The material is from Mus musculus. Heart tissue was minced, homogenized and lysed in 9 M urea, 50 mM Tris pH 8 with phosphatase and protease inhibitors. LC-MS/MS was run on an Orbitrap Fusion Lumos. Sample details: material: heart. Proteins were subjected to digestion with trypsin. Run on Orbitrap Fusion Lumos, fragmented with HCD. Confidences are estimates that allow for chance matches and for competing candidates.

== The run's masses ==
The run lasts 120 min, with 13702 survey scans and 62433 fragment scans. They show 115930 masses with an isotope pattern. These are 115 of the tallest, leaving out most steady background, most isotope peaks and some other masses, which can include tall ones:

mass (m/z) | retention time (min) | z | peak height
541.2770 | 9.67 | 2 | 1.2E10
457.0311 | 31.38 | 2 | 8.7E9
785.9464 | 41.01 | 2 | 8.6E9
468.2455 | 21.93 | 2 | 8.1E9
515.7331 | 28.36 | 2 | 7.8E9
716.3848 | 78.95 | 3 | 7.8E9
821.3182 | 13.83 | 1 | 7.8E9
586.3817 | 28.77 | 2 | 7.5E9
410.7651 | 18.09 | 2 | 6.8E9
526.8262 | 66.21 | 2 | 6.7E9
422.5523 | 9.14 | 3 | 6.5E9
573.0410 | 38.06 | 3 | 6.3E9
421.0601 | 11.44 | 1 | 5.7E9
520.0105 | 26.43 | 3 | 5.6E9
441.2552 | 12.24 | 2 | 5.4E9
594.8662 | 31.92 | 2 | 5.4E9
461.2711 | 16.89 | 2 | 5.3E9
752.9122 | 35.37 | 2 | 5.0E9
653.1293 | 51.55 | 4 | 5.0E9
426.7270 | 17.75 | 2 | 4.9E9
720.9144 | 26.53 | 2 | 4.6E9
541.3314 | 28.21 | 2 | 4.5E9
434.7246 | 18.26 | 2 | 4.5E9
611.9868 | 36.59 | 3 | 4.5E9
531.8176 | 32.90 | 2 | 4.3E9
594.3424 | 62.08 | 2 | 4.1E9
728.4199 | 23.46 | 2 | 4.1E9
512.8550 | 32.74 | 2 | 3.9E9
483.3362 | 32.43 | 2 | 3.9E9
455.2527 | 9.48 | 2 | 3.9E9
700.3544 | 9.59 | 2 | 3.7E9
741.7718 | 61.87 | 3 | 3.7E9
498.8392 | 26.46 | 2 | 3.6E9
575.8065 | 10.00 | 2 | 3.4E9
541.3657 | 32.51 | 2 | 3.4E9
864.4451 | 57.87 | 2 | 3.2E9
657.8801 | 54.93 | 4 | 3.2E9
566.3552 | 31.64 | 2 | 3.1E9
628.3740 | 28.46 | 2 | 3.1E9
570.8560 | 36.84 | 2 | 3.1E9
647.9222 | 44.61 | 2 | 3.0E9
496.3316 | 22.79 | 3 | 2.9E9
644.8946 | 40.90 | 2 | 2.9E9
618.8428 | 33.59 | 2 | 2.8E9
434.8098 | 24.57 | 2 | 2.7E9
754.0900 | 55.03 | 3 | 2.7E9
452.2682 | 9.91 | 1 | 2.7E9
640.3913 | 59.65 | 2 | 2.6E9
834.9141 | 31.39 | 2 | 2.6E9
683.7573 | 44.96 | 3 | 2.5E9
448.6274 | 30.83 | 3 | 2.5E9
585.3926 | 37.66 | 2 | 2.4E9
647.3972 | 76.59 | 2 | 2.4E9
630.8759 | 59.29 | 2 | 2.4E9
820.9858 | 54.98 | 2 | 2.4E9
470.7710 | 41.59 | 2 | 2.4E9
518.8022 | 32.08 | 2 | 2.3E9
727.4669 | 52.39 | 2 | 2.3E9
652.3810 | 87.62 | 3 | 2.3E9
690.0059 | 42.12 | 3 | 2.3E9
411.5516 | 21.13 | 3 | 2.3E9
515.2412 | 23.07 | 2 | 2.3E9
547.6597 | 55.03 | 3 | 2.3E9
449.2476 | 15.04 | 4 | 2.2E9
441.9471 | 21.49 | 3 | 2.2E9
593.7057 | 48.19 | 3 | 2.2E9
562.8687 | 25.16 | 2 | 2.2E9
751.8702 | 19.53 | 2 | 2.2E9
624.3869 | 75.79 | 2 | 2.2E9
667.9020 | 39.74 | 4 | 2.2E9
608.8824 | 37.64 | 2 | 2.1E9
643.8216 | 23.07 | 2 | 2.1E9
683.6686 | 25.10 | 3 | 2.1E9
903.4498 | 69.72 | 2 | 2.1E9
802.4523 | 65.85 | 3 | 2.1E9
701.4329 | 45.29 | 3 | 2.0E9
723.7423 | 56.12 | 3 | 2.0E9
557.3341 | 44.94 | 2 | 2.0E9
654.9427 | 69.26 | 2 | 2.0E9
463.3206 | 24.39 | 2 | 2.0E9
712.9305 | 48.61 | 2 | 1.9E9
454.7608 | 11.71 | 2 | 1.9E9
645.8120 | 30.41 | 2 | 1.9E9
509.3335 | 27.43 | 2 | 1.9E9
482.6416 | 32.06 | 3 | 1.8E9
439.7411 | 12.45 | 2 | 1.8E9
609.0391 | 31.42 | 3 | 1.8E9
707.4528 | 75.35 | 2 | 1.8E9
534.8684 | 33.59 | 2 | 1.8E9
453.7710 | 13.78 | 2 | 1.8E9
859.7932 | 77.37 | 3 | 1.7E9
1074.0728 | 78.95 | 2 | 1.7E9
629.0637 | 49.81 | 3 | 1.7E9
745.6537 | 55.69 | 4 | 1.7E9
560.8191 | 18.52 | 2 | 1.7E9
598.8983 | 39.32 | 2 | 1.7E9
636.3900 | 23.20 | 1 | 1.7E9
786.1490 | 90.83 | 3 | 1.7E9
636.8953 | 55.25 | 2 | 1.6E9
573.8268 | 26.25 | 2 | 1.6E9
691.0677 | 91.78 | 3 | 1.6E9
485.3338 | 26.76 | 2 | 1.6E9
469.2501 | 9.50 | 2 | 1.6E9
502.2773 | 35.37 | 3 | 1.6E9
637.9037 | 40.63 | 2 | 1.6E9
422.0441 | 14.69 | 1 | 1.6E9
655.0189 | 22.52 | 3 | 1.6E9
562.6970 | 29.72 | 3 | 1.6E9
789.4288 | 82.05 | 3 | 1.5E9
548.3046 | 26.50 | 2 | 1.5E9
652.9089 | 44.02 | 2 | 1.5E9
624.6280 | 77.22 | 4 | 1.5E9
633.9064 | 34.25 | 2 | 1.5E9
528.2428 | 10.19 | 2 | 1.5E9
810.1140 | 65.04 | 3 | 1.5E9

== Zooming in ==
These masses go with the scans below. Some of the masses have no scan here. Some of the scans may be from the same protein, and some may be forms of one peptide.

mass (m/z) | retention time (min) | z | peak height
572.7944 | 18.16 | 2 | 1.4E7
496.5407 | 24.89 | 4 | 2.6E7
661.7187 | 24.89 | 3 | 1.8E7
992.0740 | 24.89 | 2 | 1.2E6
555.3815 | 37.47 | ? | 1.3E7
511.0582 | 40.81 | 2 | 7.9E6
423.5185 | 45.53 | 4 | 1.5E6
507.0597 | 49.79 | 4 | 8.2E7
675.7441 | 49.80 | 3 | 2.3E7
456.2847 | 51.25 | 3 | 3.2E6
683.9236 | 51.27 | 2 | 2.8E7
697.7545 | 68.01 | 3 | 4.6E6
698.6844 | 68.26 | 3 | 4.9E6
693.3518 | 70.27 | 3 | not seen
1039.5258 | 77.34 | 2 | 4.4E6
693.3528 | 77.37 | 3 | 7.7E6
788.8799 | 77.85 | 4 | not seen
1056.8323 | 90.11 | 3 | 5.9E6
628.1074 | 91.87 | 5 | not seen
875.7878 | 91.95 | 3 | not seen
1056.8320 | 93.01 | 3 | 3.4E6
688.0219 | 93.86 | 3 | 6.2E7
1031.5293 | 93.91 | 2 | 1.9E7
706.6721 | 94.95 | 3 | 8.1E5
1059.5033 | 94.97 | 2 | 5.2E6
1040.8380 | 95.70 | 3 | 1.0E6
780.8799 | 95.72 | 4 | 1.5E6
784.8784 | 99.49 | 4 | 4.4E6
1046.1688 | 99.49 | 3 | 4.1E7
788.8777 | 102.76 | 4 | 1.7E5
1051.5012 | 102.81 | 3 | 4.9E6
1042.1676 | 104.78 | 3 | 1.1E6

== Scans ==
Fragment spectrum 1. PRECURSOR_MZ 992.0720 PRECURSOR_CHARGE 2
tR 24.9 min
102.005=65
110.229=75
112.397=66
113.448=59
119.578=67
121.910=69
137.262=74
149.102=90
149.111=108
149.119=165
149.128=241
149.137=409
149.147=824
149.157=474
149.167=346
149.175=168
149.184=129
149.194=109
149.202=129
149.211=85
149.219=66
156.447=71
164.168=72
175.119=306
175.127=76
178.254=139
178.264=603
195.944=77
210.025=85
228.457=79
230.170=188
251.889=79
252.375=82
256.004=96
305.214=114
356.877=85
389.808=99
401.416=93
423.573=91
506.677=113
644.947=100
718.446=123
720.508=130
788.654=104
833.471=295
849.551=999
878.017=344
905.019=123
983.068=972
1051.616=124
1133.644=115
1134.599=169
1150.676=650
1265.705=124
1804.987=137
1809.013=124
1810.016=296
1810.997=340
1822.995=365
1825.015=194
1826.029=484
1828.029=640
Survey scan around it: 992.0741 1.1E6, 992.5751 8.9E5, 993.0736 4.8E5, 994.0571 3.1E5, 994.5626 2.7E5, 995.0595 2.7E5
Call: EVGK(+304.21)DVSDEK(+304.21)LR, confident, 99%
Identified fragments:
y4 849.55
precursor-H2O²⁺ 983.07
y7 1150.68
y10²⁺ 878.02
y1 175.12
b5 833.47
b8 1134.60
y3 720.51
y6 1051.62
b11 1809.01
y8 1265.71
b11²⁺ 905.02
b4 718.45
y7-NH3 1133.64
cleaved tag 305.21

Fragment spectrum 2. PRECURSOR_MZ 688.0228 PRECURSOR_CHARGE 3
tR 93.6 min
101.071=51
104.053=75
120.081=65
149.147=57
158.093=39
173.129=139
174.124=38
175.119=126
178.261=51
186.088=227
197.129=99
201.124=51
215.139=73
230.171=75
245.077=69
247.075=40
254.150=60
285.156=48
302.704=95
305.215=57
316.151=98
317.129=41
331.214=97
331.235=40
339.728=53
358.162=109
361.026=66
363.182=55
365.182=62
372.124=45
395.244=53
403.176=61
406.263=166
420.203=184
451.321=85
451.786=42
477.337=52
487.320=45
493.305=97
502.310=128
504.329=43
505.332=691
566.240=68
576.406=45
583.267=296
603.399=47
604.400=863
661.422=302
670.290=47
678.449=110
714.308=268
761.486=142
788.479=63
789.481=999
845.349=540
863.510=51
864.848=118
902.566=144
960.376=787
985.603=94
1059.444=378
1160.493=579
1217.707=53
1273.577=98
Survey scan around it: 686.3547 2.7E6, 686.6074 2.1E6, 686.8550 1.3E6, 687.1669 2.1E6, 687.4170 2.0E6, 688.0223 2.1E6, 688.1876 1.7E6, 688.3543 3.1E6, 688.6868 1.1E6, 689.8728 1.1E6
Call: (+304.21)-TVVGQITVDMMYGGMR, confident, 99%
Identified fragments:
b5 789.48
b3 604.40
y8 960.38
b2 505.33
y10 1160.49
y7 845.35
y9 1059.44
b4 661.42
y5 583.27
y6 714.31
internal-GQ 186.09
y4 420.20
b1 406.26
b6 902.57
a5 761.49
internal-TV-CO 173.13
y1 175.12
internal-IT-H2O 197.13
internal-TVD 316.15
y11 1273.58
b7-H2O 985.60
M immonium 104.05
internal-IT 215.14
y5-NH3 566.24
y4-NH3 403.18
cleaved tag 305.22
y3 363.18
b9 1217.71
a2 477.34
Q immonium 101.07
internal-TV 201.12
internal-VGQ 285.16
a3 576.41
b2-H2O 487.32
internal-DM 247.08
y1-NH3 158.09

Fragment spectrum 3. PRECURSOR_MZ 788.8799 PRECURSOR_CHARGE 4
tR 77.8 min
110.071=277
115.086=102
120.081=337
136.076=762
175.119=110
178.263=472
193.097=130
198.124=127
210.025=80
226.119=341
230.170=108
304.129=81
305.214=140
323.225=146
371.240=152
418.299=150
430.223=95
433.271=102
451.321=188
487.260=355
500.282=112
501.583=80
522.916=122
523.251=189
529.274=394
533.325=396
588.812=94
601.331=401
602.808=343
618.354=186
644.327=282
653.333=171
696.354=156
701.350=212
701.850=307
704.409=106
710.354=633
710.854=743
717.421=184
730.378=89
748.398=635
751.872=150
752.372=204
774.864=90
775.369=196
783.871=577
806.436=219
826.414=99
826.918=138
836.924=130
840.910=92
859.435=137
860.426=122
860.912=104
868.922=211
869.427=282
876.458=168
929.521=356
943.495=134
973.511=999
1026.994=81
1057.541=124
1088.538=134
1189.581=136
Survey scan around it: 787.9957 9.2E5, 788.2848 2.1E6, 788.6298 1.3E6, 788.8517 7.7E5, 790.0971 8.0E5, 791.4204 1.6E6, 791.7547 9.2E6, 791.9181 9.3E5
Call: (+304.21)-LDWSHNFTNM(+15.99)LGYTDPQFTELM(+15.99)R, confident, 99%
Identified fragments:
y8-CH4SO 973.51
Y immonium 136.08
b9²⁺ iso1 710.85
y6-CH4SO 748.40
b9²⁺ 710.35
b10²⁺ 783.87
y5-CH4SO 601.33
b2 533.33
b6²⁺ 529.27
b7²⁺ 602.81
internal-PQ 226.12
F immonium 120.08
b9-H2O²⁺ iso1 701.85
b12²⁺ iso1 869.43
b8-H2O²⁺ 644.33
H immonium 110.07
b4 806.44
b9-H2O²⁺ 701.35
b12²⁺ 868.92
b8²⁺ 653.33
y7-CH4SO 876.46
y3-CH4SO 371.24
b1 418.30
cleaved tag 305.21
y10-CH4SO 1189.58
b5 943.50
y9-CH4SO 1088.54
internal-PQ-CO 198.12
b6 1057.54
y4-CH4SO 500.28
y1 175.12
b10-H2O²⁺ 774.86

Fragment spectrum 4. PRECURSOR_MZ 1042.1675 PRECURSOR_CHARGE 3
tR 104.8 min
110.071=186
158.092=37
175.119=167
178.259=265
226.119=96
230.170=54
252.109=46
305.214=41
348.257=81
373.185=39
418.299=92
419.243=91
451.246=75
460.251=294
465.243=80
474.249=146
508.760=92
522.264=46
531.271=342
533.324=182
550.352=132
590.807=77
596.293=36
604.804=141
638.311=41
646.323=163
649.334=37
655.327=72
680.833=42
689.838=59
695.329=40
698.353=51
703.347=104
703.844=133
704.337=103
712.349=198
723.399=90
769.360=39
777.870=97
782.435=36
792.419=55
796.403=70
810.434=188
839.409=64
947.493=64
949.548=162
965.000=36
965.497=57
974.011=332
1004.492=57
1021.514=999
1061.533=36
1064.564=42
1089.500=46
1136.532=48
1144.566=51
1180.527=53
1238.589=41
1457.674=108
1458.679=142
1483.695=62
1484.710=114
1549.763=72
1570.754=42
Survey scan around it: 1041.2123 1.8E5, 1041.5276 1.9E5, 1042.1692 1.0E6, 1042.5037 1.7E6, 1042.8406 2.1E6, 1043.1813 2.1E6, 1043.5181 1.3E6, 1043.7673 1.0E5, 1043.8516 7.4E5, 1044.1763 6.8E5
Compared with scan 3, the neutral mass is about 28.01 Da lighter. The peaks in common include scan 3's b1, b2 and y1.
Call: (+304.21)-LDW(+3.99)SHNFTNMLGYTDPQFTELMR, fairly confident, 90%
Identified fragments:
y8 1021.51
b6²⁺ 531.27
b9²⁺ 712.35
b4 810.43
H immonium 110.07
b2 533.32
y1 175.12
b8-H2O²⁺ 646.32
b5²⁺ 474.25
y12 iso1 1458.68
b7²⁺ 604.80
b9-H2O²⁺ iso1 703.84
y12 1457.67
b9-H2O²⁺ 703.35
b10²⁺ 777.87
internal-PQ 226.12
b1 418.30
y3 419.24
b3 723.40
b5-H2O²⁺ 465.24
b8²⁺ 655.33
y6 796.40
b5 947.49
y8-NH3 1004.49
b4-H2O 792.42
y9 1136.53
y18²⁺ 1089.50
internal-HN 252.11
b6-H2O²⁺ 522.26
y13 1570.75
b18²⁺ 1238.59
cleaved tag 305.21
b10-NH3²⁺ 769.36
internal-PQF 373.19
y5 649.33
y1-NH3 158.09
a4 782.44
b6 1061.53
b7-NH3²⁺ 596.29

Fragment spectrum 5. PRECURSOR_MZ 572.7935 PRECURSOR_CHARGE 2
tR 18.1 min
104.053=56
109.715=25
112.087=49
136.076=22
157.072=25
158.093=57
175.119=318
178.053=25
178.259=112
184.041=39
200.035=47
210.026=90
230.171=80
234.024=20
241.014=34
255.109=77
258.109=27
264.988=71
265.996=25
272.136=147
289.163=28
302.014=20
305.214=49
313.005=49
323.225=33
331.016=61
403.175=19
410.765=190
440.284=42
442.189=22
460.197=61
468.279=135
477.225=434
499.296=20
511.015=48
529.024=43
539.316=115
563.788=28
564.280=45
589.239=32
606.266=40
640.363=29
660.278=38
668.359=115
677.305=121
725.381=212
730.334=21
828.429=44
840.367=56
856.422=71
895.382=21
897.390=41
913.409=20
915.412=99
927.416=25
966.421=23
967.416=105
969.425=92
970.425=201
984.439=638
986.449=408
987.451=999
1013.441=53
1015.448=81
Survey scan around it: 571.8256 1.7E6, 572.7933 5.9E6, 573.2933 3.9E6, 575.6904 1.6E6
Call: (+304.21)-YAEGMNR, confident, 99%
Identified fragments:
y4 477.23
y1 175.12
b4 725.38
y2-NH3 272.14
b1 468.28
y6 677.31
b3 668.36
b2 539.32
b5 856.42
y4-NH3 460.20
y1-NH3 158.09
M immonium 104.05
cleaved tag 305.21
R-NH3 immonium 112.09
precursor-NH3²⁺ 564.28
a5 828.43
a1 440.28
y5 606.27
y6-NH3 660.28
y5-NH3 589.24
a3 640.36
y2 289.16
precursor-H2O²⁺ 563.79
internal-AEG 258.11
Y immonium 136.08
y3-NH3 403.18

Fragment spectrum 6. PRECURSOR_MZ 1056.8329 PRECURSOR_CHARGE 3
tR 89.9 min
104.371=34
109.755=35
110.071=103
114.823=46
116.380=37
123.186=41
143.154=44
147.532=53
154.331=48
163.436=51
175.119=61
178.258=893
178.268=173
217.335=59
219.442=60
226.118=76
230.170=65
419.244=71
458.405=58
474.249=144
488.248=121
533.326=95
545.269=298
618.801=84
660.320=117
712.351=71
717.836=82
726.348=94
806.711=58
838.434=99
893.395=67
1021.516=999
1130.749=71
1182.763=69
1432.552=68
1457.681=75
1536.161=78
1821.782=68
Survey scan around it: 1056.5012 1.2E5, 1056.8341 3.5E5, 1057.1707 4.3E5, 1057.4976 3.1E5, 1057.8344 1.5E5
Call: (+304.21)-LDW(+31.99)SHNFTNM(+15.99)LGYTDPQFTELMR, tentative, 40%
Identified fragments:
y8 1021.52
b6²⁺ 545.27
b5²⁺ 488.25
b8-H2O²⁺ 660.32
H immonium 110.07
b4 838.43
b2 533.33
b9²⁺ 726.35
b7²⁺ 618.80
b9-NH3²⁺ 717.84
internal-PQ 226.12
y12 1457.68
y3 419.24
y1 175.12

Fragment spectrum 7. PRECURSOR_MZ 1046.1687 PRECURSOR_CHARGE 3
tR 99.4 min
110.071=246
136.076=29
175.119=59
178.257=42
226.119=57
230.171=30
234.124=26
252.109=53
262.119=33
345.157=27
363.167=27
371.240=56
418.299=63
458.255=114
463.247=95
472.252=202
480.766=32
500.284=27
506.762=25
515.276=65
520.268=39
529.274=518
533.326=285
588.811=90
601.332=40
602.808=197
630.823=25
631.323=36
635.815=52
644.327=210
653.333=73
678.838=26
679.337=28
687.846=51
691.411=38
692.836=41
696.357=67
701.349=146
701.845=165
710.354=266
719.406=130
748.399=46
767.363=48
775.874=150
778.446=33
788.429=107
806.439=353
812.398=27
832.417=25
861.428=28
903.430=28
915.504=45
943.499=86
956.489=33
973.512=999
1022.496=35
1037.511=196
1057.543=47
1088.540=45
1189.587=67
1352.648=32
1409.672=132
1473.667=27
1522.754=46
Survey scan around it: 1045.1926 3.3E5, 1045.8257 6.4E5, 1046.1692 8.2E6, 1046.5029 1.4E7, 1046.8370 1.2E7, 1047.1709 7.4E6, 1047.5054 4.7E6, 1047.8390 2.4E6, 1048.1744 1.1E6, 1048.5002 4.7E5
Relative to scan 3, the neutral mass is about 16.01 Da lighter. Recurring here: scan 3's b4, b5, b6, b6²⁺, b7²⁺, b8²⁺, b9²⁺ and y1. Shifted by that mass, divided by the ion's charge: scan 3's b10²⁺ to 775.87.
Call: (+304.21)-LDWSHNFTNMLGYTDPQFTELM(+15.99)R, confident, 99%
Identified fragments:
y8-CH4SO 973.51
b6²⁺ 529.27
b4 806.44
b2 533.33
b9²⁺ 710.35
H immonium 110.07
b8-H2O²⁺ 644.33
b5²⁺ 472.25
b7²⁺ 602.81
y8 1037.51
b9-NH3²⁺ 701.85
b10²⁺ 775.87
b9-H2O²⁺ 701.35
y12-CH4SO 1409.67
b3 719.41
b4-H2O 788.43
b5-H2O²⁺ 463.25
b5 943.50
b8²⁺ 653.33
y10-CH4SO 1189.59
b1 418.30
y1 175.12
internal-PQ 226.12
y3-CH4SO 371.24
internal-HN 252.11
b10-NH3²⁺ 767.36
b6 1057.54
y13-CH4SO 1522.75
y6-CH4SO 748.40
a5 915.50
y9-CH4SO 1088.54
y5-CH4SO 601.33
b6-H2O²⁺ 520.27
a3 691.41
a4 778.45
internal-NF 262.12
y11-CH4SO 1352.65
Y immonium 136.08
y4-CH4SO 500.28
y12 1473.67
internal-NFT-H2O 345.16
y6 812.40
internal-NFT 363.17
internal-NF-CO 234.12
b11²⁺ 832.42

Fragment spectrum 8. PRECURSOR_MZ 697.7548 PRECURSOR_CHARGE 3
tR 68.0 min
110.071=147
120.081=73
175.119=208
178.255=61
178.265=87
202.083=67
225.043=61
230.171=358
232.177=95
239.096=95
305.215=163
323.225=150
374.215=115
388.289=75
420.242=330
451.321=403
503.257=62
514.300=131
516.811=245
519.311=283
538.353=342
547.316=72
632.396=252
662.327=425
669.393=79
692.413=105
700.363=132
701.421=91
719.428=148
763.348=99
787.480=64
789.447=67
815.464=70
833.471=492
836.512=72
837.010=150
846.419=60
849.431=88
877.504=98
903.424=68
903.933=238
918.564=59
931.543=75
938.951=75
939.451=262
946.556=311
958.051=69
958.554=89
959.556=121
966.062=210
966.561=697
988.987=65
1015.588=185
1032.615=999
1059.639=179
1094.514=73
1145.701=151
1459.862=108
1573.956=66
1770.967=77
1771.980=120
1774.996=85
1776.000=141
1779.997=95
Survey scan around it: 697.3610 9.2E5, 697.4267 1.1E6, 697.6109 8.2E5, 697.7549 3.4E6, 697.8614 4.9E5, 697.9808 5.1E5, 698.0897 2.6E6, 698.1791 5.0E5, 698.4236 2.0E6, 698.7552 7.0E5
Call: (+304.21)-DVLSNLIPK(+304.21)EQAR, confident, 99%
Identified fragments:
y6 1032.62
b5 833.47
b1 420.24
b6 946.56
b2 519.31
b3 632.40
y6²⁺ 516.81
y1 175.12
y6-NH3 1015.59
b7 1059.64
cleaved tag 305.22
y7 1145.70
b4 719.43
y3 374.22
y10 1459.86
b4-H2O 701.42
y12²⁺ 836.51
b5-H2O 815.46
internal-SN 202.08
y4 503.26
a6 918.56

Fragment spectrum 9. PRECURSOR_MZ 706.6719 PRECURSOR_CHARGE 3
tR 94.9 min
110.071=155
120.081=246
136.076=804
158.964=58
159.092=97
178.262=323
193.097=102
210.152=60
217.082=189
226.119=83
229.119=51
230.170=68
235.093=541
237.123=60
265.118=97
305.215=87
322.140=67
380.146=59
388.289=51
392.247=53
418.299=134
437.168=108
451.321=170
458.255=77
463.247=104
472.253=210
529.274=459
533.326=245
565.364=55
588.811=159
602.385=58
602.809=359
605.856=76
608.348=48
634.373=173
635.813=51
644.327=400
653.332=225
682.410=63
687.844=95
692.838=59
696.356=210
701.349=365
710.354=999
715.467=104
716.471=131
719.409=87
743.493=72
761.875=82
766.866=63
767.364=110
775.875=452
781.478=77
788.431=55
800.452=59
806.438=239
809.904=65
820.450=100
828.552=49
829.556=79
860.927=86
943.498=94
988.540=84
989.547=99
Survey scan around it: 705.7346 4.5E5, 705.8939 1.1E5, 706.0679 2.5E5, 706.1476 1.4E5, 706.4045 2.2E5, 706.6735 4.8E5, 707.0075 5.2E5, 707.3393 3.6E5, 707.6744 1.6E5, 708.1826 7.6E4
Compared with scan 7, this peptide measures about 1018.49 Da lighter. Recurring here: scan 7's b4, b5, b5²⁺, b6²⁺, b7²⁺, b8²⁺, b9²⁺ and b10²⁺.
Call: (+304.21)-LDWSHNFTNMLGYTD, confident, 99%
Identified fragments:
b9²⁺ 710.35
Y immonium 136.08
y2 235.09
b6²⁺ 529.27
b10²⁺ 775.88
b8-H2O²⁺ 644.33
b9-H2O²⁺ 701.35
b7²⁺ 602.81
F immonium 120.08
b2 533.33
b4 806.44
b8²⁺ 653.33
b5²⁺ 472.25
y2-H2O 217.08
H immonium 110.07
b1 418.30
b10-NH3²⁺ 767.36
y4-H2O 437.17
b5-H2O²⁺ 463.25
W immonium 159.09
internal-YT 265.12
b5 943.50
b3 719.41
cleaved tag 305.22
b12²⁺ 860.93
internal-GYT 322.14
b10-H2O²⁺ 766.87
internal-YT-CO 237.12
y3-H2O 380.15
b4-H2O 788.43

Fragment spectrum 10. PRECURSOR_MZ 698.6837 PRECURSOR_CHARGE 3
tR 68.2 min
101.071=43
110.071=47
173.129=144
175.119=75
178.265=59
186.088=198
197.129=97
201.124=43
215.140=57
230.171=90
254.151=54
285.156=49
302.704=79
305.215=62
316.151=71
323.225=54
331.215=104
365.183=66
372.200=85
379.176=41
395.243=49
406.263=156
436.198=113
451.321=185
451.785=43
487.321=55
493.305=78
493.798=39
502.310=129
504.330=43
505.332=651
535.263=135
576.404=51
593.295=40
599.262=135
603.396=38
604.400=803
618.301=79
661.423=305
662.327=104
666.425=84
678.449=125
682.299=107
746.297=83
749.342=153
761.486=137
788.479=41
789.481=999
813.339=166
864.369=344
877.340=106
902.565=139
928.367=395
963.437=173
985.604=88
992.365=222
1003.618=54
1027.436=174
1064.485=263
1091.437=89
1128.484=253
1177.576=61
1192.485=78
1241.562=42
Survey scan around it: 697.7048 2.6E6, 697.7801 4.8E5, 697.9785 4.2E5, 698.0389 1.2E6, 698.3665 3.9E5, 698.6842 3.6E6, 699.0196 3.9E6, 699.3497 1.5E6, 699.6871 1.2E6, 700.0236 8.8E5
Relative to scan 2, this peptide measures about 31.98 Da heavier. Recurring here: that scan's b1, b2, b3, b4, b5, b6 and y1. Shifted by that mass: that scan's y6 to 746.30, y7 to 877.34, y8 to 992.37, y9 to 1091.44, y10 to 1192.49.
Call: (+304.21)-TVVGQITVDMM(+15.99)YGGM(+15.99)R, fairly confident, 95%
Identified fragments:
b5 789.48
b3 604.40
b2 505.33
y8-CH4SO 928.37
b4 661.42
y10-CH4SO 1128.48
y8 992.37
internal-GQ 186.09
y9-CH4SO 1027.44
y7-CH4SO 813.34
b1 406.26
internal-TV-CO 173.13
b6 902.57
a5 761.49
y5 599.26
y5-CH4SO 535.26
y4 436.20
y6-CH4SO 682.30
y7 877.34
internal-IT-H2O 197.13
y9 1091.44
b7-H2O 985.60
y4-CH4SO 372.20
y6 746.30
y10 1192.49
y1 175.12
internal-TVD 316.15
cleaved tag 305.22
internal-IT 215.14
b2-H2O 487.32
b7 1003.62
a3 576.40
internal-VGQ 285.16
Q immonium 101.07
internal-TV 201.12
y11-CH4SO 1241.56
y3 379.18

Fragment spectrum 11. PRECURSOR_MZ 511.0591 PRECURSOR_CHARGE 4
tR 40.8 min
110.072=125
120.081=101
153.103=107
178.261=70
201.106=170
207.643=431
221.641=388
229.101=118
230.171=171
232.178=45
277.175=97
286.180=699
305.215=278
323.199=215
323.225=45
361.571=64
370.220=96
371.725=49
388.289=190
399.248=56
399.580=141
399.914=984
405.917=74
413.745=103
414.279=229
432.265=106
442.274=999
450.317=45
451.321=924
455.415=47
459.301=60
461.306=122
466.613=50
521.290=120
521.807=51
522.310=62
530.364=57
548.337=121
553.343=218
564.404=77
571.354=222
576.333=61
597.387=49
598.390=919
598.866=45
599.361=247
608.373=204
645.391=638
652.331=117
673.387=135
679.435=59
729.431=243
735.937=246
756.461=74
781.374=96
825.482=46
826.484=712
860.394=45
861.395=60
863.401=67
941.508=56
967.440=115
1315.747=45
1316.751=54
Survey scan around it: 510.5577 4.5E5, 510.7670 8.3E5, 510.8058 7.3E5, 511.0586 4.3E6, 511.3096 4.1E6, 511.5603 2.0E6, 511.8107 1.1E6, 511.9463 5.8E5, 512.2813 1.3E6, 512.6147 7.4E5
Call: no peptide assigned

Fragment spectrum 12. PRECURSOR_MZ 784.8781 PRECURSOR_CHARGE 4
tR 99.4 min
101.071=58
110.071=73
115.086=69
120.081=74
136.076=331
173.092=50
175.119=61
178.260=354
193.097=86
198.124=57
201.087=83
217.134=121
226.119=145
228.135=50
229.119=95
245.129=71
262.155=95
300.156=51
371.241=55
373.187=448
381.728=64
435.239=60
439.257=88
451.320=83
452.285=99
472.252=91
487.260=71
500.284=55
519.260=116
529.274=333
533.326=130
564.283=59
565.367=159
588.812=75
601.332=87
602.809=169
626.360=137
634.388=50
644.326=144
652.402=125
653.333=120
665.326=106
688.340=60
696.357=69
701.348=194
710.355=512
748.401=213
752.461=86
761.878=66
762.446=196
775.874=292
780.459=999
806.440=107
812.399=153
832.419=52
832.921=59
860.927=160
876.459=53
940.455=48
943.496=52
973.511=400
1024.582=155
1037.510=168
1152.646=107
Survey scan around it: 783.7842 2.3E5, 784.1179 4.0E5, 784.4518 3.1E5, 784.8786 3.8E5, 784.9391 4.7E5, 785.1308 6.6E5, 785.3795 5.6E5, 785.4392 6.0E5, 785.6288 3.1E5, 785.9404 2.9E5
The same neutral mass as scan 7, at another charge and at about the same time. Recurring here: scan 7's b7²⁺, b8²⁺, b9²⁺, b10²⁺, b11²⁺, y1, y6 and y8.
Call: (+304.21)-LDWSHNFTNMLGYTDPQFTELM(+15.99)R, confident, 99%
Identified fragments:
b9²⁺ 710.36
internal-PQF 373.19
y8-CH4SO 973.51
b6²⁺ 529.27
Y immonium 136.08
b10²⁺ 775.87
y6-CH4SO 748.40
b9-H2O²⁺ 701.35
b7²⁺ 602.81
y8 1037.51
b12²⁺ 860.93
y6 812.40
b8-H2O²⁺ 644.33
b2 533.33
b8²⁺ 653.33
y8²⁺ 519.26
b4 806.44
y5 665.33
b5²⁺ 472.25
y5-CH4SO 601.33
F immonium 120.08
H immonium 110.07
y8-CH4SO²⁺ 487.26
y1 175.12
y3 435.24
y4 564.28
b11²⁺ iso1 832.92
Q immonium 101.07
y3-CH4SO 371.24
y4-CH4SO 500.28
y7-CH4SO 876.46
b5 943.50
b11²⁺ 832.42
y7 940.46

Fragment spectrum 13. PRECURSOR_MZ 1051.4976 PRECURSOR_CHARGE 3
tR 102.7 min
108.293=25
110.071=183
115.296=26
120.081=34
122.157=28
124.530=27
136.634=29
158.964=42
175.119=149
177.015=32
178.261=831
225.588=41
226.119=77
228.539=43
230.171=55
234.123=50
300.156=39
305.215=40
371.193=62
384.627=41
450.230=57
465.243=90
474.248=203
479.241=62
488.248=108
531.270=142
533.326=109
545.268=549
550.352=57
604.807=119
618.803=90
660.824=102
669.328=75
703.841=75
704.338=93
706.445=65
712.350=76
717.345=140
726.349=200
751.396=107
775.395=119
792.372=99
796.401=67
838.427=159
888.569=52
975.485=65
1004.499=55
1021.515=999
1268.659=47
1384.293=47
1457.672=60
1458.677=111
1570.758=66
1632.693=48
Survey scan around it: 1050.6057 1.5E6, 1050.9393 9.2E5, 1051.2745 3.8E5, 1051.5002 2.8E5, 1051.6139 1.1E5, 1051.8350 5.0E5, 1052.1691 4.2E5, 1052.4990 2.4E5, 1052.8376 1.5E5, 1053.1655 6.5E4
Compared with scan 4, the neutral mass is about 27.99 Da heavier. The peaks in common include scan 4's b2, y1, y6, y8, y12 and y13. Moved by the same mass, divided by the ion's charge: that scan's b3 to 751.40, b4 to 838.43, b5 to 975.49, b5²⁺ to 488.25, b6²⁺ to 545.27.
Call: (+304.21)-LDW(+31.99)SHNFTNMLGYTDPQFTELMR, fairly confident, 90%
Identified fragments:
y8 1021.52
b6²⁺ 545.27
b9²⁺ 726.35
H immonium 110.07
b4 838.43
y1 175.12
b9-H2O²⁺ 717.35
b2 533.33
b5²⁺ 488.25
b3 751.40
b7²⁺ 618.80
internal-PQ 226.12
b8²⁺ 669.33
y6 796.40
y13 1570.76
b5 975.49
b5-H2O²⁺ 479.24
y12 1457.67
cleaved tag 305.22
F immonium 120.08

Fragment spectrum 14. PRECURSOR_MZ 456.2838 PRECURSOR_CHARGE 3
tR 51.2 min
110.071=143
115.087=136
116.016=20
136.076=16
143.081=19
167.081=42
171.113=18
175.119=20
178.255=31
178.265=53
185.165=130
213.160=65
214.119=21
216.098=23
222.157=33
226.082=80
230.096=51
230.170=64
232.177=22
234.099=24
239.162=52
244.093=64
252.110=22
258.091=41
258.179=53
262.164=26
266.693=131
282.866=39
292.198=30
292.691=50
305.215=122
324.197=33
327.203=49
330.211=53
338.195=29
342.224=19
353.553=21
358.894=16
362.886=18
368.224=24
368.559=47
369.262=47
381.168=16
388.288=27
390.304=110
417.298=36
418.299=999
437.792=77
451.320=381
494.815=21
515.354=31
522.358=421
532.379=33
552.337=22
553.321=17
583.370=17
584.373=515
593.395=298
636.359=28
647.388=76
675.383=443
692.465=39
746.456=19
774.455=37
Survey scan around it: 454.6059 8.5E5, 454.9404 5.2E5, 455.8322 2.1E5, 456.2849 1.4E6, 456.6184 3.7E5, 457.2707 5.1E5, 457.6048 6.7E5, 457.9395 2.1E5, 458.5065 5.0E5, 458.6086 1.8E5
Call: (+304.21)-LPC(+57.02)VAAK(+304.21), confident, 99%
Identified fragments:
b1 418.30
b3 675.38
y2 522.36
y1 451.32
y3 593.40
internal-AA-CO 115.09
cleaved tag 305.22
a1 390.30
a3 647.39
internal-PC(+57.02)-CO 230.10
internal-PC(+57.02) 258.09
y4 692.47
b4 774.46
b2 515.35
internal-AA 143.08
a4 746.46
internal-VA 171.11

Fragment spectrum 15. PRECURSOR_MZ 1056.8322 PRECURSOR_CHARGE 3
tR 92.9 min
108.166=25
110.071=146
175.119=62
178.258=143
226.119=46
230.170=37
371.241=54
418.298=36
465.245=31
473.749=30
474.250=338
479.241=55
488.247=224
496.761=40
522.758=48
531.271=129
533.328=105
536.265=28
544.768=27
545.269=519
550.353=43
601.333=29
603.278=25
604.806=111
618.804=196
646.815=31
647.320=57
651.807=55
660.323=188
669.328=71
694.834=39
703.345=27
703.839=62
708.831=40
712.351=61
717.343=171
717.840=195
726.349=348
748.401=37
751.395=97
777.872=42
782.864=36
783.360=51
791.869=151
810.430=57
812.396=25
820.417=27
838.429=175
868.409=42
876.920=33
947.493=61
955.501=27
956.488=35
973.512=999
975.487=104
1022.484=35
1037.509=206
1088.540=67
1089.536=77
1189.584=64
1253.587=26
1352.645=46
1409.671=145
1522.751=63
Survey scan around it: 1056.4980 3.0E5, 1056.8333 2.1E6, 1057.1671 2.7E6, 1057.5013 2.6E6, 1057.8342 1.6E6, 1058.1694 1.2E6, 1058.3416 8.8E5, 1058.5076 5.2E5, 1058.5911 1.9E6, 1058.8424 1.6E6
Against scan 3, the neutral mass is about 15.98 Da heavier. Recurring here: scan 3's b1, b2 and y1. Moved by the same mass, divided by the ion's charge: scan 3's b10²⁺ to 791.87, b12²⁺ to 876.92.
Call: (+304.21)-LDW(+31.99)SHNFTNMLGYTDPQFTELM(+15.99)R, fairly confident, 90%
Identified fragments:
y8-CH4SO 973.51
b6²⁺ 545.27
b9²⁺ 726.35
b5²⁺ 488.25
y8 1037.51
b7²⁺ 618.80
b9-NH3²⁺ 717.84
b8-H2O²⁺ 660.32
b4 838.43
b9-H2O²⁺ 717.34
b10²⁺ 791.87
H immonium 110.07
y12-CH4SO 1409.67
b2 533.33
b5 975.49
b3 751.40
b6 1089.54
b8²⁺ 669.33
y9-CH4SO 1088.54
y10-CH4SO 1189.58
y13-CH4SO 1522.75
y1 175.12
a5 947.49
a4 810.43
y5-H2O 647.32
b5-H2O²⁺ 479.24
y3-CH4SO 371.24
b10-NH3²⁺ 783.36
y11-CH4SO 1352.65
internal-PQ 226.12
b12-NH3²⁺ 868.41
y11²⁺ 708.83
y6-CH4SO 748.40
b10-H2O²⁺ 782.86
b1 418.30
b12²⁺ 876.92
y5-CH4SO 601.33
b6-H2O²⁺ 536.27
b4-H2O 820.42
y10 1253.59
y6 812.40
internal-PQFTE 603.28

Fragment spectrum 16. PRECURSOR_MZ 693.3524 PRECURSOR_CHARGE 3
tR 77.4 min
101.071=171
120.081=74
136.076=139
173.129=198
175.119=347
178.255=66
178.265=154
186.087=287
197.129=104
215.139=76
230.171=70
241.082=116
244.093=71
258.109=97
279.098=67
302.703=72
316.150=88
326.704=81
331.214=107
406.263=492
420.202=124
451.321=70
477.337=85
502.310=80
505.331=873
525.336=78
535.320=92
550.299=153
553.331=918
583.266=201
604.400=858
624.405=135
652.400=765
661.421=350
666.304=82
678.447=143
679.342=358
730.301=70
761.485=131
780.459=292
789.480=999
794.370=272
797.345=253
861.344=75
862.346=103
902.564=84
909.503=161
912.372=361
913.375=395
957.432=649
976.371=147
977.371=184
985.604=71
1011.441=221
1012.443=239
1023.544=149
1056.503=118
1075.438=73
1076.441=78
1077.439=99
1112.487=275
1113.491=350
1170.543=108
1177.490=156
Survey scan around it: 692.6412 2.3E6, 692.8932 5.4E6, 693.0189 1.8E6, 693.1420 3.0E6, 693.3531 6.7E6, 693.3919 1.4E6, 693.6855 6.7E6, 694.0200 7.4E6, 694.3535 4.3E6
Relative to scan 10, this peptide measures about 15.99 Da lighter. Shared peaks include scan 10's b1, b2, b3, b4, b5, b6 and y1. Shifted by that mass: that scan's y4 to 420.20, y5 to 583.27, y6 to 730.30, y7 to 861.34, y8 to 976.37.
Call: (+304.21)-TVVGQITVDMM(+15.99)YGGMR, fairly confident, 90%; or (+304.21)-TVVGQITVDM(+15.99)MYGGMR, doubtful, 5%
Localization is not certain.
Identified fragments under the best match:
b5 789.48
b2 505.33
b3 604.40
b1 406.26
y8-CH4SO iso1 913.38
y8-CH4SO 912.37
y10-CH4SO iso1 1113.49
b4 661.42
y1 175.12
y10-CH4SO 1112.49
y7-CH4SO 797.35
y9-CH4SO iso1 1012.44
y9-CH4SO 1011.44
y5 583.27
Q immonium 101.07
y8 976.37
Y immonium 136.08
a5 761.49
y4 420.20
y9 iso2 1077.44
internal-TVD 316.15
a2 477.34
b6 902.56
y6-CH4SO 666.30
y9 iso1 1076.44
y7 861.34
y9 1075.44
b7-H2O 985.60
y6 730.30
Apparently also in the isolation window: (+304.21)-TFVQENVYDEFVER, 3+, precursor 693.69. Ions: y4 550.30, b2 553.33, b3 652.40, y5 679.34, b4 780.46, y6 794.37, b5 909.50, y7 957.43, b6 1023.54, y8 1056.50, y9 1170.54

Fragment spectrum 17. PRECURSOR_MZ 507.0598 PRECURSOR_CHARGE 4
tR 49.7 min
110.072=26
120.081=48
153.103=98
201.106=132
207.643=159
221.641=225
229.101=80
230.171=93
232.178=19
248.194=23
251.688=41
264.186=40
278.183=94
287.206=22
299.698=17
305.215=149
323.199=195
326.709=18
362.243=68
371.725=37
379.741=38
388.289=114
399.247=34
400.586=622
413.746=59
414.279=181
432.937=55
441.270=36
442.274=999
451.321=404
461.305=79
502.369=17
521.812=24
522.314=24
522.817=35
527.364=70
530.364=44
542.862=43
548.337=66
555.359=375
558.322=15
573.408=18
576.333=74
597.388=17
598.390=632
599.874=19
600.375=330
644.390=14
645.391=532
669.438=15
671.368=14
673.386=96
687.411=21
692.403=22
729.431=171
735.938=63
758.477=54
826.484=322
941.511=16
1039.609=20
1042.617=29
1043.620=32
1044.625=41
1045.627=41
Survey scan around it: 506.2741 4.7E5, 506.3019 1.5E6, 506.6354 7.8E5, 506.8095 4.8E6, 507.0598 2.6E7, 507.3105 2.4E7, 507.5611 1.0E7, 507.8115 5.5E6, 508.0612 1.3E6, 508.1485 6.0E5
Call: (+304.21)-HLPK(+304.21)DPMFK(+304.21), confident, 99%
Identified fragments:
b1 442.27
y2 598.39
b5³⁺ 400.59
internal-PK(+304.21)D 645.39
y1 451.32
b2 555.36
b5²⁺ 600.38
y4 826.48
b1²⁺ 221.64
a1 414.28
y3 729.43
cleaved tag 305.22
internal-PM-CO 201.11
b2²⁺ 278.18
internal-PM 229.10
a2 527.36
b4³⁺ 362.24
internal-K(+304.21)D 548.34
y7²⁺ 735.94
y4²⁺ 413.75
b6³⁺ 432.94
internal-LPK(+304.21)D 758.48
F immonium 120.08
internal-PK(+304.21) 530.36
b4²⁺ 542.86
H immonium 110.07
y6²⁺ 687.41
b3²⁺ 326.71
y2²⁺ 299.70
internal-PK(+304.21)-CO 502.37
y5 941.51

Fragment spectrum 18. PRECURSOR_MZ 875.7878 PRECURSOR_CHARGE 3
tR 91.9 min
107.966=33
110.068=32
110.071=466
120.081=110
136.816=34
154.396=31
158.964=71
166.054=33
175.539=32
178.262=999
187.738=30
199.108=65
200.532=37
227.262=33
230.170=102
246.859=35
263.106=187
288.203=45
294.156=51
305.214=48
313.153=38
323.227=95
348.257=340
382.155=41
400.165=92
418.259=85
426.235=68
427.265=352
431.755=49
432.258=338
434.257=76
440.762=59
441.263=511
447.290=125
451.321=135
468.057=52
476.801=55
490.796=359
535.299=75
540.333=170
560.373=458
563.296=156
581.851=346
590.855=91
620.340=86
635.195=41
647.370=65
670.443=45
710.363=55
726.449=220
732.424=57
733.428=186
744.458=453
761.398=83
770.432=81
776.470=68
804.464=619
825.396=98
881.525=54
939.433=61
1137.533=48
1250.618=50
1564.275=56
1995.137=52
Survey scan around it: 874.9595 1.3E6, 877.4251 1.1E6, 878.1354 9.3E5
Call: (+304.21)-AALPSHVVTMLDNFPTNLHPM(+15.99), leaning, 75%; or (+304.21)-AALPSHVVTMLDNFPTNLHP(+15.99)M, doubtful, 20%
Localization is not certain.
Identified fragments under the best match:
b6²⁺ 441.26
H immonium 110.07
b3 560.37
b5 744.46
b7²⁺ 490.80
b9-H2O²⁺ 581.85
a1 348.26
b6-H2O²⁺ 432.26
b5-H2O 726.45
y2 263.11
b8²⁺ 540.33
y5-CH4SO 563.30
b2 447.29
F immonium 120.08
y7 825.40
y3 400.17
b9²⁺ 590.86
y7-CH4SO 761.40
b12²⁺ 770.43
internal-PTNL 426.24
y2-CH4SO 199.11
b10-H2O²⁺ 647.37
b6 881.53
y11-CH4SO 1250.62
y10-CH4SO 1137.53
cleaved tag 305.21
y3-H2O 382.16
internal-PTN 313.15
y1 166.05

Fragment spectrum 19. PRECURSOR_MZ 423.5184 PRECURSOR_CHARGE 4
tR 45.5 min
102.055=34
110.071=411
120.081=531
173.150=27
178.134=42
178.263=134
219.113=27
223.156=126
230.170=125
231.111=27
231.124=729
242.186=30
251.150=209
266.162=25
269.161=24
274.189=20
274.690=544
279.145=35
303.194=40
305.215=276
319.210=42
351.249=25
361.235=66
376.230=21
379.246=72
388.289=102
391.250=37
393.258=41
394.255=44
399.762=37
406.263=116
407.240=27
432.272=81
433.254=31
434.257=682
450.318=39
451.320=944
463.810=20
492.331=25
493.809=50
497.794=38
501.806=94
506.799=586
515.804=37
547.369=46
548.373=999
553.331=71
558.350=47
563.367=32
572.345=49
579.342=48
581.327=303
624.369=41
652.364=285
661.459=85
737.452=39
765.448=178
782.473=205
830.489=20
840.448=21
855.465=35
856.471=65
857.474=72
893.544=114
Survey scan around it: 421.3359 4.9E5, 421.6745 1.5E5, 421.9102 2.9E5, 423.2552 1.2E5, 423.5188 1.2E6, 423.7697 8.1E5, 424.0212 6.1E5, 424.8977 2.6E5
Call: EFALK(+304.21)HLPK(+304.21), fairly confident, 90%
Identified fragments:
y2 548.37
y1 451.32
b6-H2O²⁺ 506.80
y2²⁺ 274.69
F immonium 120.08
H immonium 110.07
cleaved tag 305.22
internal-HL 251.15
internal-HL-CO 223.16
b5 893.54
y3 661.46
b7²⁺ 572.35
y4²⁺ 399.76
b6²⁺ 515.80
y4-NH3²⁺ 391.25
a1 102.06
internal-FA 219.11

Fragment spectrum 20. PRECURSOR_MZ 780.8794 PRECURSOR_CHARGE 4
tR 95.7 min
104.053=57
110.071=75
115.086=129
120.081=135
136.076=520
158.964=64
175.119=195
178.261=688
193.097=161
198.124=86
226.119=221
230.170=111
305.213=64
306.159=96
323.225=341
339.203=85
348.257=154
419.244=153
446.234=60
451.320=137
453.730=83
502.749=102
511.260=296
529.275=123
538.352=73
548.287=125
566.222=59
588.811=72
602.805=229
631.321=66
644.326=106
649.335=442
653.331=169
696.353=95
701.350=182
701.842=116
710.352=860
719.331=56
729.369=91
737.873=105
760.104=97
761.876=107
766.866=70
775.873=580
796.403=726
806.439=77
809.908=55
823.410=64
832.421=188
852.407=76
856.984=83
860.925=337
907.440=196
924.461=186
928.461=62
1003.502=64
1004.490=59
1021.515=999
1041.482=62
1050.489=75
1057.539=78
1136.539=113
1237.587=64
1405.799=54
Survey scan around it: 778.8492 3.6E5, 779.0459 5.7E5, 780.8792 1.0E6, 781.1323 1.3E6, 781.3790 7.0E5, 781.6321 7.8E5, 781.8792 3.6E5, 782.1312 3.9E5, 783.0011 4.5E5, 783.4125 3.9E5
Against scan 4, this peptide measures about 3.99 Da lighter. Shared peaks include scan 4's y1, y3, y5, y6, y8 and y9. Moved by the same mass, divided by the ion's charge: that scan's b4 to 806.44, b6 to 1057.54, b6²⁺ to 529.28, b7²⁺ to 602.81, b8²⁺ to 653.33.
Call: (+304.21)-LDWSHNFTNMLGYTDPQFTELMR, confident, 99%
Identified fragments:
y8 1021.52
b9²⁺ 710.35
y6 796.40
b10²⁺ 775.87
Y immonium 136.08
y5 649.34
b12²⁺ 860.93
y8²⁺ 511.26
b7²⁺ 602.81
internal-PQ 226.12
y7-NH3 907.44
y1 175.12
b11²⁺ 832.42
y7 924.46
b9-H2O²⁺ 701.35
b8²⁺ 653.33
y3 419.24
F immonium 120.08
y4 548.29
b6²⁺ 529.28
b9-NH3²⁺ 701.84
y9 1136.54
b8-H2O²⁺ 644.33
y8-NH3²⁺ 502.75
y2 306.16
internal-PQ-CO 198.12
y7-H2O²⁺ 453.73
b6 1057.54
b4 806.44
b12-NH3²⁺ 852.41
H immonium 110.07
b15²⁺ 1050.49
b10-H2O²⁺ 766.87
y5-H2O 631.32
cleaved tag 305.21
y10 1237.59
y8-H2O 1003.50
b11-H2O²⁺ 823.41
b15-H2O²⁺ 1041.48
y8-NH3 1004.49
M immonium 104.05

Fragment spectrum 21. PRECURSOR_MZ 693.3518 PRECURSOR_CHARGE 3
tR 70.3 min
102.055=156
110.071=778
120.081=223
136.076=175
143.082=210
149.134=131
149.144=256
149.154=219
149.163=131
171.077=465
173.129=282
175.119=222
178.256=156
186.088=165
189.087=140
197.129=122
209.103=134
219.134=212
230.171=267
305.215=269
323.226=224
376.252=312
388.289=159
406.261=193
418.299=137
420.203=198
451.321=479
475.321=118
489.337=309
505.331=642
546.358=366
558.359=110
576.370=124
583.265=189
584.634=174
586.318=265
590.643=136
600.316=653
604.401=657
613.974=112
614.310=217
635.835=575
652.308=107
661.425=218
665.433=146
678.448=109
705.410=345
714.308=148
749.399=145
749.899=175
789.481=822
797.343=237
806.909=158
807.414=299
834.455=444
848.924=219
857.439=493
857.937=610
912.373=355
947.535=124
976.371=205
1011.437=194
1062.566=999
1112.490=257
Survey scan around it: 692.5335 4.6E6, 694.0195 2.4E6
The same precursor as scan 16, but 7 min earlier. A modification may sit on another residue here, which would move the fragments between the two sites. Recurring here: that scan's b2, b3, b4, b5, y1, y4, y5 and y8.
Call: (+304.21)-TVVGQITVDM(+15.99)MYGGMR, fairly confident, 95%; or (+304.21)-TVVGQITVDMM(+15.99)YGGMR, doubtful, 5%
Localization is not certain.
Identified fragments under the best match:
b5 789.48
b3 604.40
b2 505.33
y8-CH4SO 912.37
cleaved tag 305.22
y10-CH4SO 1112.49
y7-CH4SO 797.34
y1 175.12
b4 661.43
y8 976.37
y4 420.20
y9-CH4SO 1011.44
b1 406.26
y5 583.27
Y immonium 136.08
y6 714.31

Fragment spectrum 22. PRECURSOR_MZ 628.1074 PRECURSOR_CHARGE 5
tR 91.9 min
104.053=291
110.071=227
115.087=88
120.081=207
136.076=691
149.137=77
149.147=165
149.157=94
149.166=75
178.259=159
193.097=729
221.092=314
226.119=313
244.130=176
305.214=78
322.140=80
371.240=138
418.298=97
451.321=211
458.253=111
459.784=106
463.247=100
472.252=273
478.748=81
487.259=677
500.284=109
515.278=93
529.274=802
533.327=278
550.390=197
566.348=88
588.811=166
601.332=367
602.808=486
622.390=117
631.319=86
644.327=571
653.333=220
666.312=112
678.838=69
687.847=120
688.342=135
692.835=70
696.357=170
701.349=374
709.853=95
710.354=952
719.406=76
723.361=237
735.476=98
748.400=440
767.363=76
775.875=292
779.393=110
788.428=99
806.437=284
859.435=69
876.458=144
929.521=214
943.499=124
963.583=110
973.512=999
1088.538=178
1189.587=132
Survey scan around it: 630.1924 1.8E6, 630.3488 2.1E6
The same neutral mass as scan 7, at another charge, but 8 min earlier. Recurring here: that scan's b4, b5, b5²⁺, b6²⁺, b7²⁺, b8²⁺, b9²⁺ and b10²⁺.
Call: (+304.21)-LDWSHNFTNMLGYTDPQFTELM(+15.99)R, fairly confident, 90%
Identified fragments:
y8-CH4SO 973.51
b9²⁺ 710.35
b6²⁺ 529.27
internal-GY-CO 193.10
Y immonium 136.08
b8-H2O²⁺ 644.33
b7²⁺ 602.81
y6-CH4SO 748.40
b9-H2O²⁺ 701.35
y5-CH4SO 601.33
internal-GY 221.09
internal-PQ 226.12
b10²⁺ 775.88
M immonium 104.05
b4 806.44
b2 533.33
b5²⁺ 472.25
H immonium 110.07
b8²⁺ 653.33
F immonium 120.08
y9-CH4SO 1088.54
y7-CH4SO 876.46
y3-CH4SO 371.24
y10-CH4SO 1189.59
b5 943.50
y4-CH4SO 500.28
b5-H2O²⁺ 463.25
b4-H2O 788.43
b1 418.30
internal-GYT 322.14
cleaved tag 305.21
b10-NH3²⁺ 767.36
b3 719.41

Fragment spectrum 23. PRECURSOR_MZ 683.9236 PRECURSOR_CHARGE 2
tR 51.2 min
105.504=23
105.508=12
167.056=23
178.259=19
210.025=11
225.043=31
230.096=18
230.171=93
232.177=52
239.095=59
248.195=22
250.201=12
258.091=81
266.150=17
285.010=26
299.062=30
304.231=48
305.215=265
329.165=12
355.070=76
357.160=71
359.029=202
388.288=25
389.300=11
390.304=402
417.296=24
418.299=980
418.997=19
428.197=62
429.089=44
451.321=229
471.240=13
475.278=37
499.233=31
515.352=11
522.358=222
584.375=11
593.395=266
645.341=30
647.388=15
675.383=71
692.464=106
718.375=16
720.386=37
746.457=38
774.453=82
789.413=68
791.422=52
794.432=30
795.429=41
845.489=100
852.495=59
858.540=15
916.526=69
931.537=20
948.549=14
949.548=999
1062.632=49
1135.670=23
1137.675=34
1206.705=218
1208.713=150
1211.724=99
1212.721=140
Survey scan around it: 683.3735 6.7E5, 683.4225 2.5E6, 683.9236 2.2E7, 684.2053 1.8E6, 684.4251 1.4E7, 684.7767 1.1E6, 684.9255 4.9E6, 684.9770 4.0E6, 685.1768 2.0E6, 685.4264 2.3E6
The same neutral mass as scan 14, in a different charge state and at about the same time. Shared peaks include scan 14's b1, b2, b3, b4, y1, y2, y3 and y4.
Call: (+304.21)-LPC(+57.02)VAAK(+304.21), confident, 99%
Identified fragments:
y6 949.55
b1 418.30
a1 390.30
y3 593.40
cleaved tag 305.22
y1 451.32
y2 522.36
y4 692.46
b5 845.49
b4 774.45
internal-PC(+57.02) 258.09
internal-PC(+57.02)V 357.16
b3 675.38
b6 916.53
internal-PC(+57.02)VA 428.20
y5 852.50
a4 746.46
y6²⁺ 475.28
internal-PC(+57.02)VAA 499.23
internal-PC(+57.02)-CO 230.10
a3 647.39
b2 515.35

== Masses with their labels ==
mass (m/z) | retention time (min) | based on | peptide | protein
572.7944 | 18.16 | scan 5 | (+304.21)-YAEGMNR | Cs
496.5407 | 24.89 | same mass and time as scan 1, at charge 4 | EVGK(+304.21)DVSDEK(+304.21)LR | Cs
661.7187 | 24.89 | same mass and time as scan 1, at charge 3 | EVGK(+304.21)DVSDEK(+304.21)LR | Cs
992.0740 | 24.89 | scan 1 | EVGK(+304.21)DVSDEK(+304.21)LR | Cs
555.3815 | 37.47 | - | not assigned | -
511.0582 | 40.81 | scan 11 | not assigned | -
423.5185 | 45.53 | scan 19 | EFALK(+304.21)HLPK(+304.21) | Cs
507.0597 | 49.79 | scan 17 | (+304.21)-HLPK(+304.21)DPMFK(+304.21) | Cs
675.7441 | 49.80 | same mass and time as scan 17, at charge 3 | (+304.21)-HLPK(+304.21)DPMFK(+304.21) | Cs
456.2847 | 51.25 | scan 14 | (+304.21)-LPC(+57.02)VAAK(+304.21) | Cs
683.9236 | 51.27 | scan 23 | (+304.21)-LPC(+57.02)VAAK(+304.21) | Cs
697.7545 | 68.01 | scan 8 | (+304.21)-DVLSNLIPK(+304.21)EQAR | Cs
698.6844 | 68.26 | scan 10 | (+304.21)-TVVGQITVDMM(+15.99)YGGM(+15.99)R | Cs
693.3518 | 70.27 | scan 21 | (+304.21)-TVVGQITVDM(+15.99)MYGGMR (site uncertain) | Cs
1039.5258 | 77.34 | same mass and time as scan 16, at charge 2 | (+304.21)-TVVGQITVDMM(+15.99)YGGMR (site uncertain) | Cs
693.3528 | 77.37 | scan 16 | (+304.21)-TVVGQITVDMM(+15.99)YGGMR (site uncertain) | Cs
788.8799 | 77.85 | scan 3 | (+304.21)-LDWSHNFTNM(+15.99)LGYTDPQFTELM(+15.99)R | Cs
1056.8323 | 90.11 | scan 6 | (+304.21)-LDW(+31.99)SHNFTNM(+15.99)LGYTDPQFTELMR (only a guess) | Cs, if the peptide is right
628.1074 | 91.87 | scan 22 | (+304.21)-LDWSHNFTNMLGYTDPQFTELM(+15.99)R | Cs
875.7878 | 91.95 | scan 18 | (+304.21)-AALPSHVVTMLDNFPTNLHPM(+15.99) (site uncertain) | Cs
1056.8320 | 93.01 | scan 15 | (+304.21)-LDW(+31.99)SHNFTNMLGYTDPQFTELM(+15.99)R | Cs
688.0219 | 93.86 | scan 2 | (+304.21)-TVVGQITVDMMYGGMR | Cs
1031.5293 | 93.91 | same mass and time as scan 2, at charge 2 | (+304.21)-TVVGQITVDMMYGGMR | Cs
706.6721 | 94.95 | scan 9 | (+304.21)-LDWSHNFTNMLGYTD | Cs
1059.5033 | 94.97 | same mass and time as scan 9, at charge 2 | (+304.21)-LDWSHNFTNMLGYTD | Cs
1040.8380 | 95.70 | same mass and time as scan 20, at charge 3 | (+304.21)-LDWSHNFTNMLGYTDPQFTELMR | Cs
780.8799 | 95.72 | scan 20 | (+304.21)-LDWSHNFTNMLGYTDPQFTELMR | Cs
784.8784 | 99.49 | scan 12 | (+304.21)-LDWSHNFTNMLGYTDPQFTELM(+15.99)R | Cs
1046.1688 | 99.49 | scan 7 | (+304.21)-LDWSHNFTNMLGYTDPQFTELM(+15.99)R | Cs
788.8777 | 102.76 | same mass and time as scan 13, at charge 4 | (+304.21)-LDW(+31.99)SHNFTNMLGYTDPQFTELMR | Cs
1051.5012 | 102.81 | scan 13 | (+304.21)-LDW(+31.99)SHNFTNMLGYTDPQFTELMR | Cs
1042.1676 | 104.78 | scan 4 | (+304.21)-LDW(+3.99)SHNFTNMLGYTDPQFTELMR | Cs

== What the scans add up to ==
- Scans 1, 2, 3, 4, 5, 7, 8, 9, 10, 12, 13, 14, 15, 16, 17, 18, 19, 20, 21, 22 and 23: 10 peptides of Citrate synthase, mitochondrial (Cs, Q9CZU6). These scans cover residues 35-47, 58-73, 145-165, 185-191, 209-215, 234-256, 318-329 and 362-375 of its 464 residues. Scan 6 may belong here too.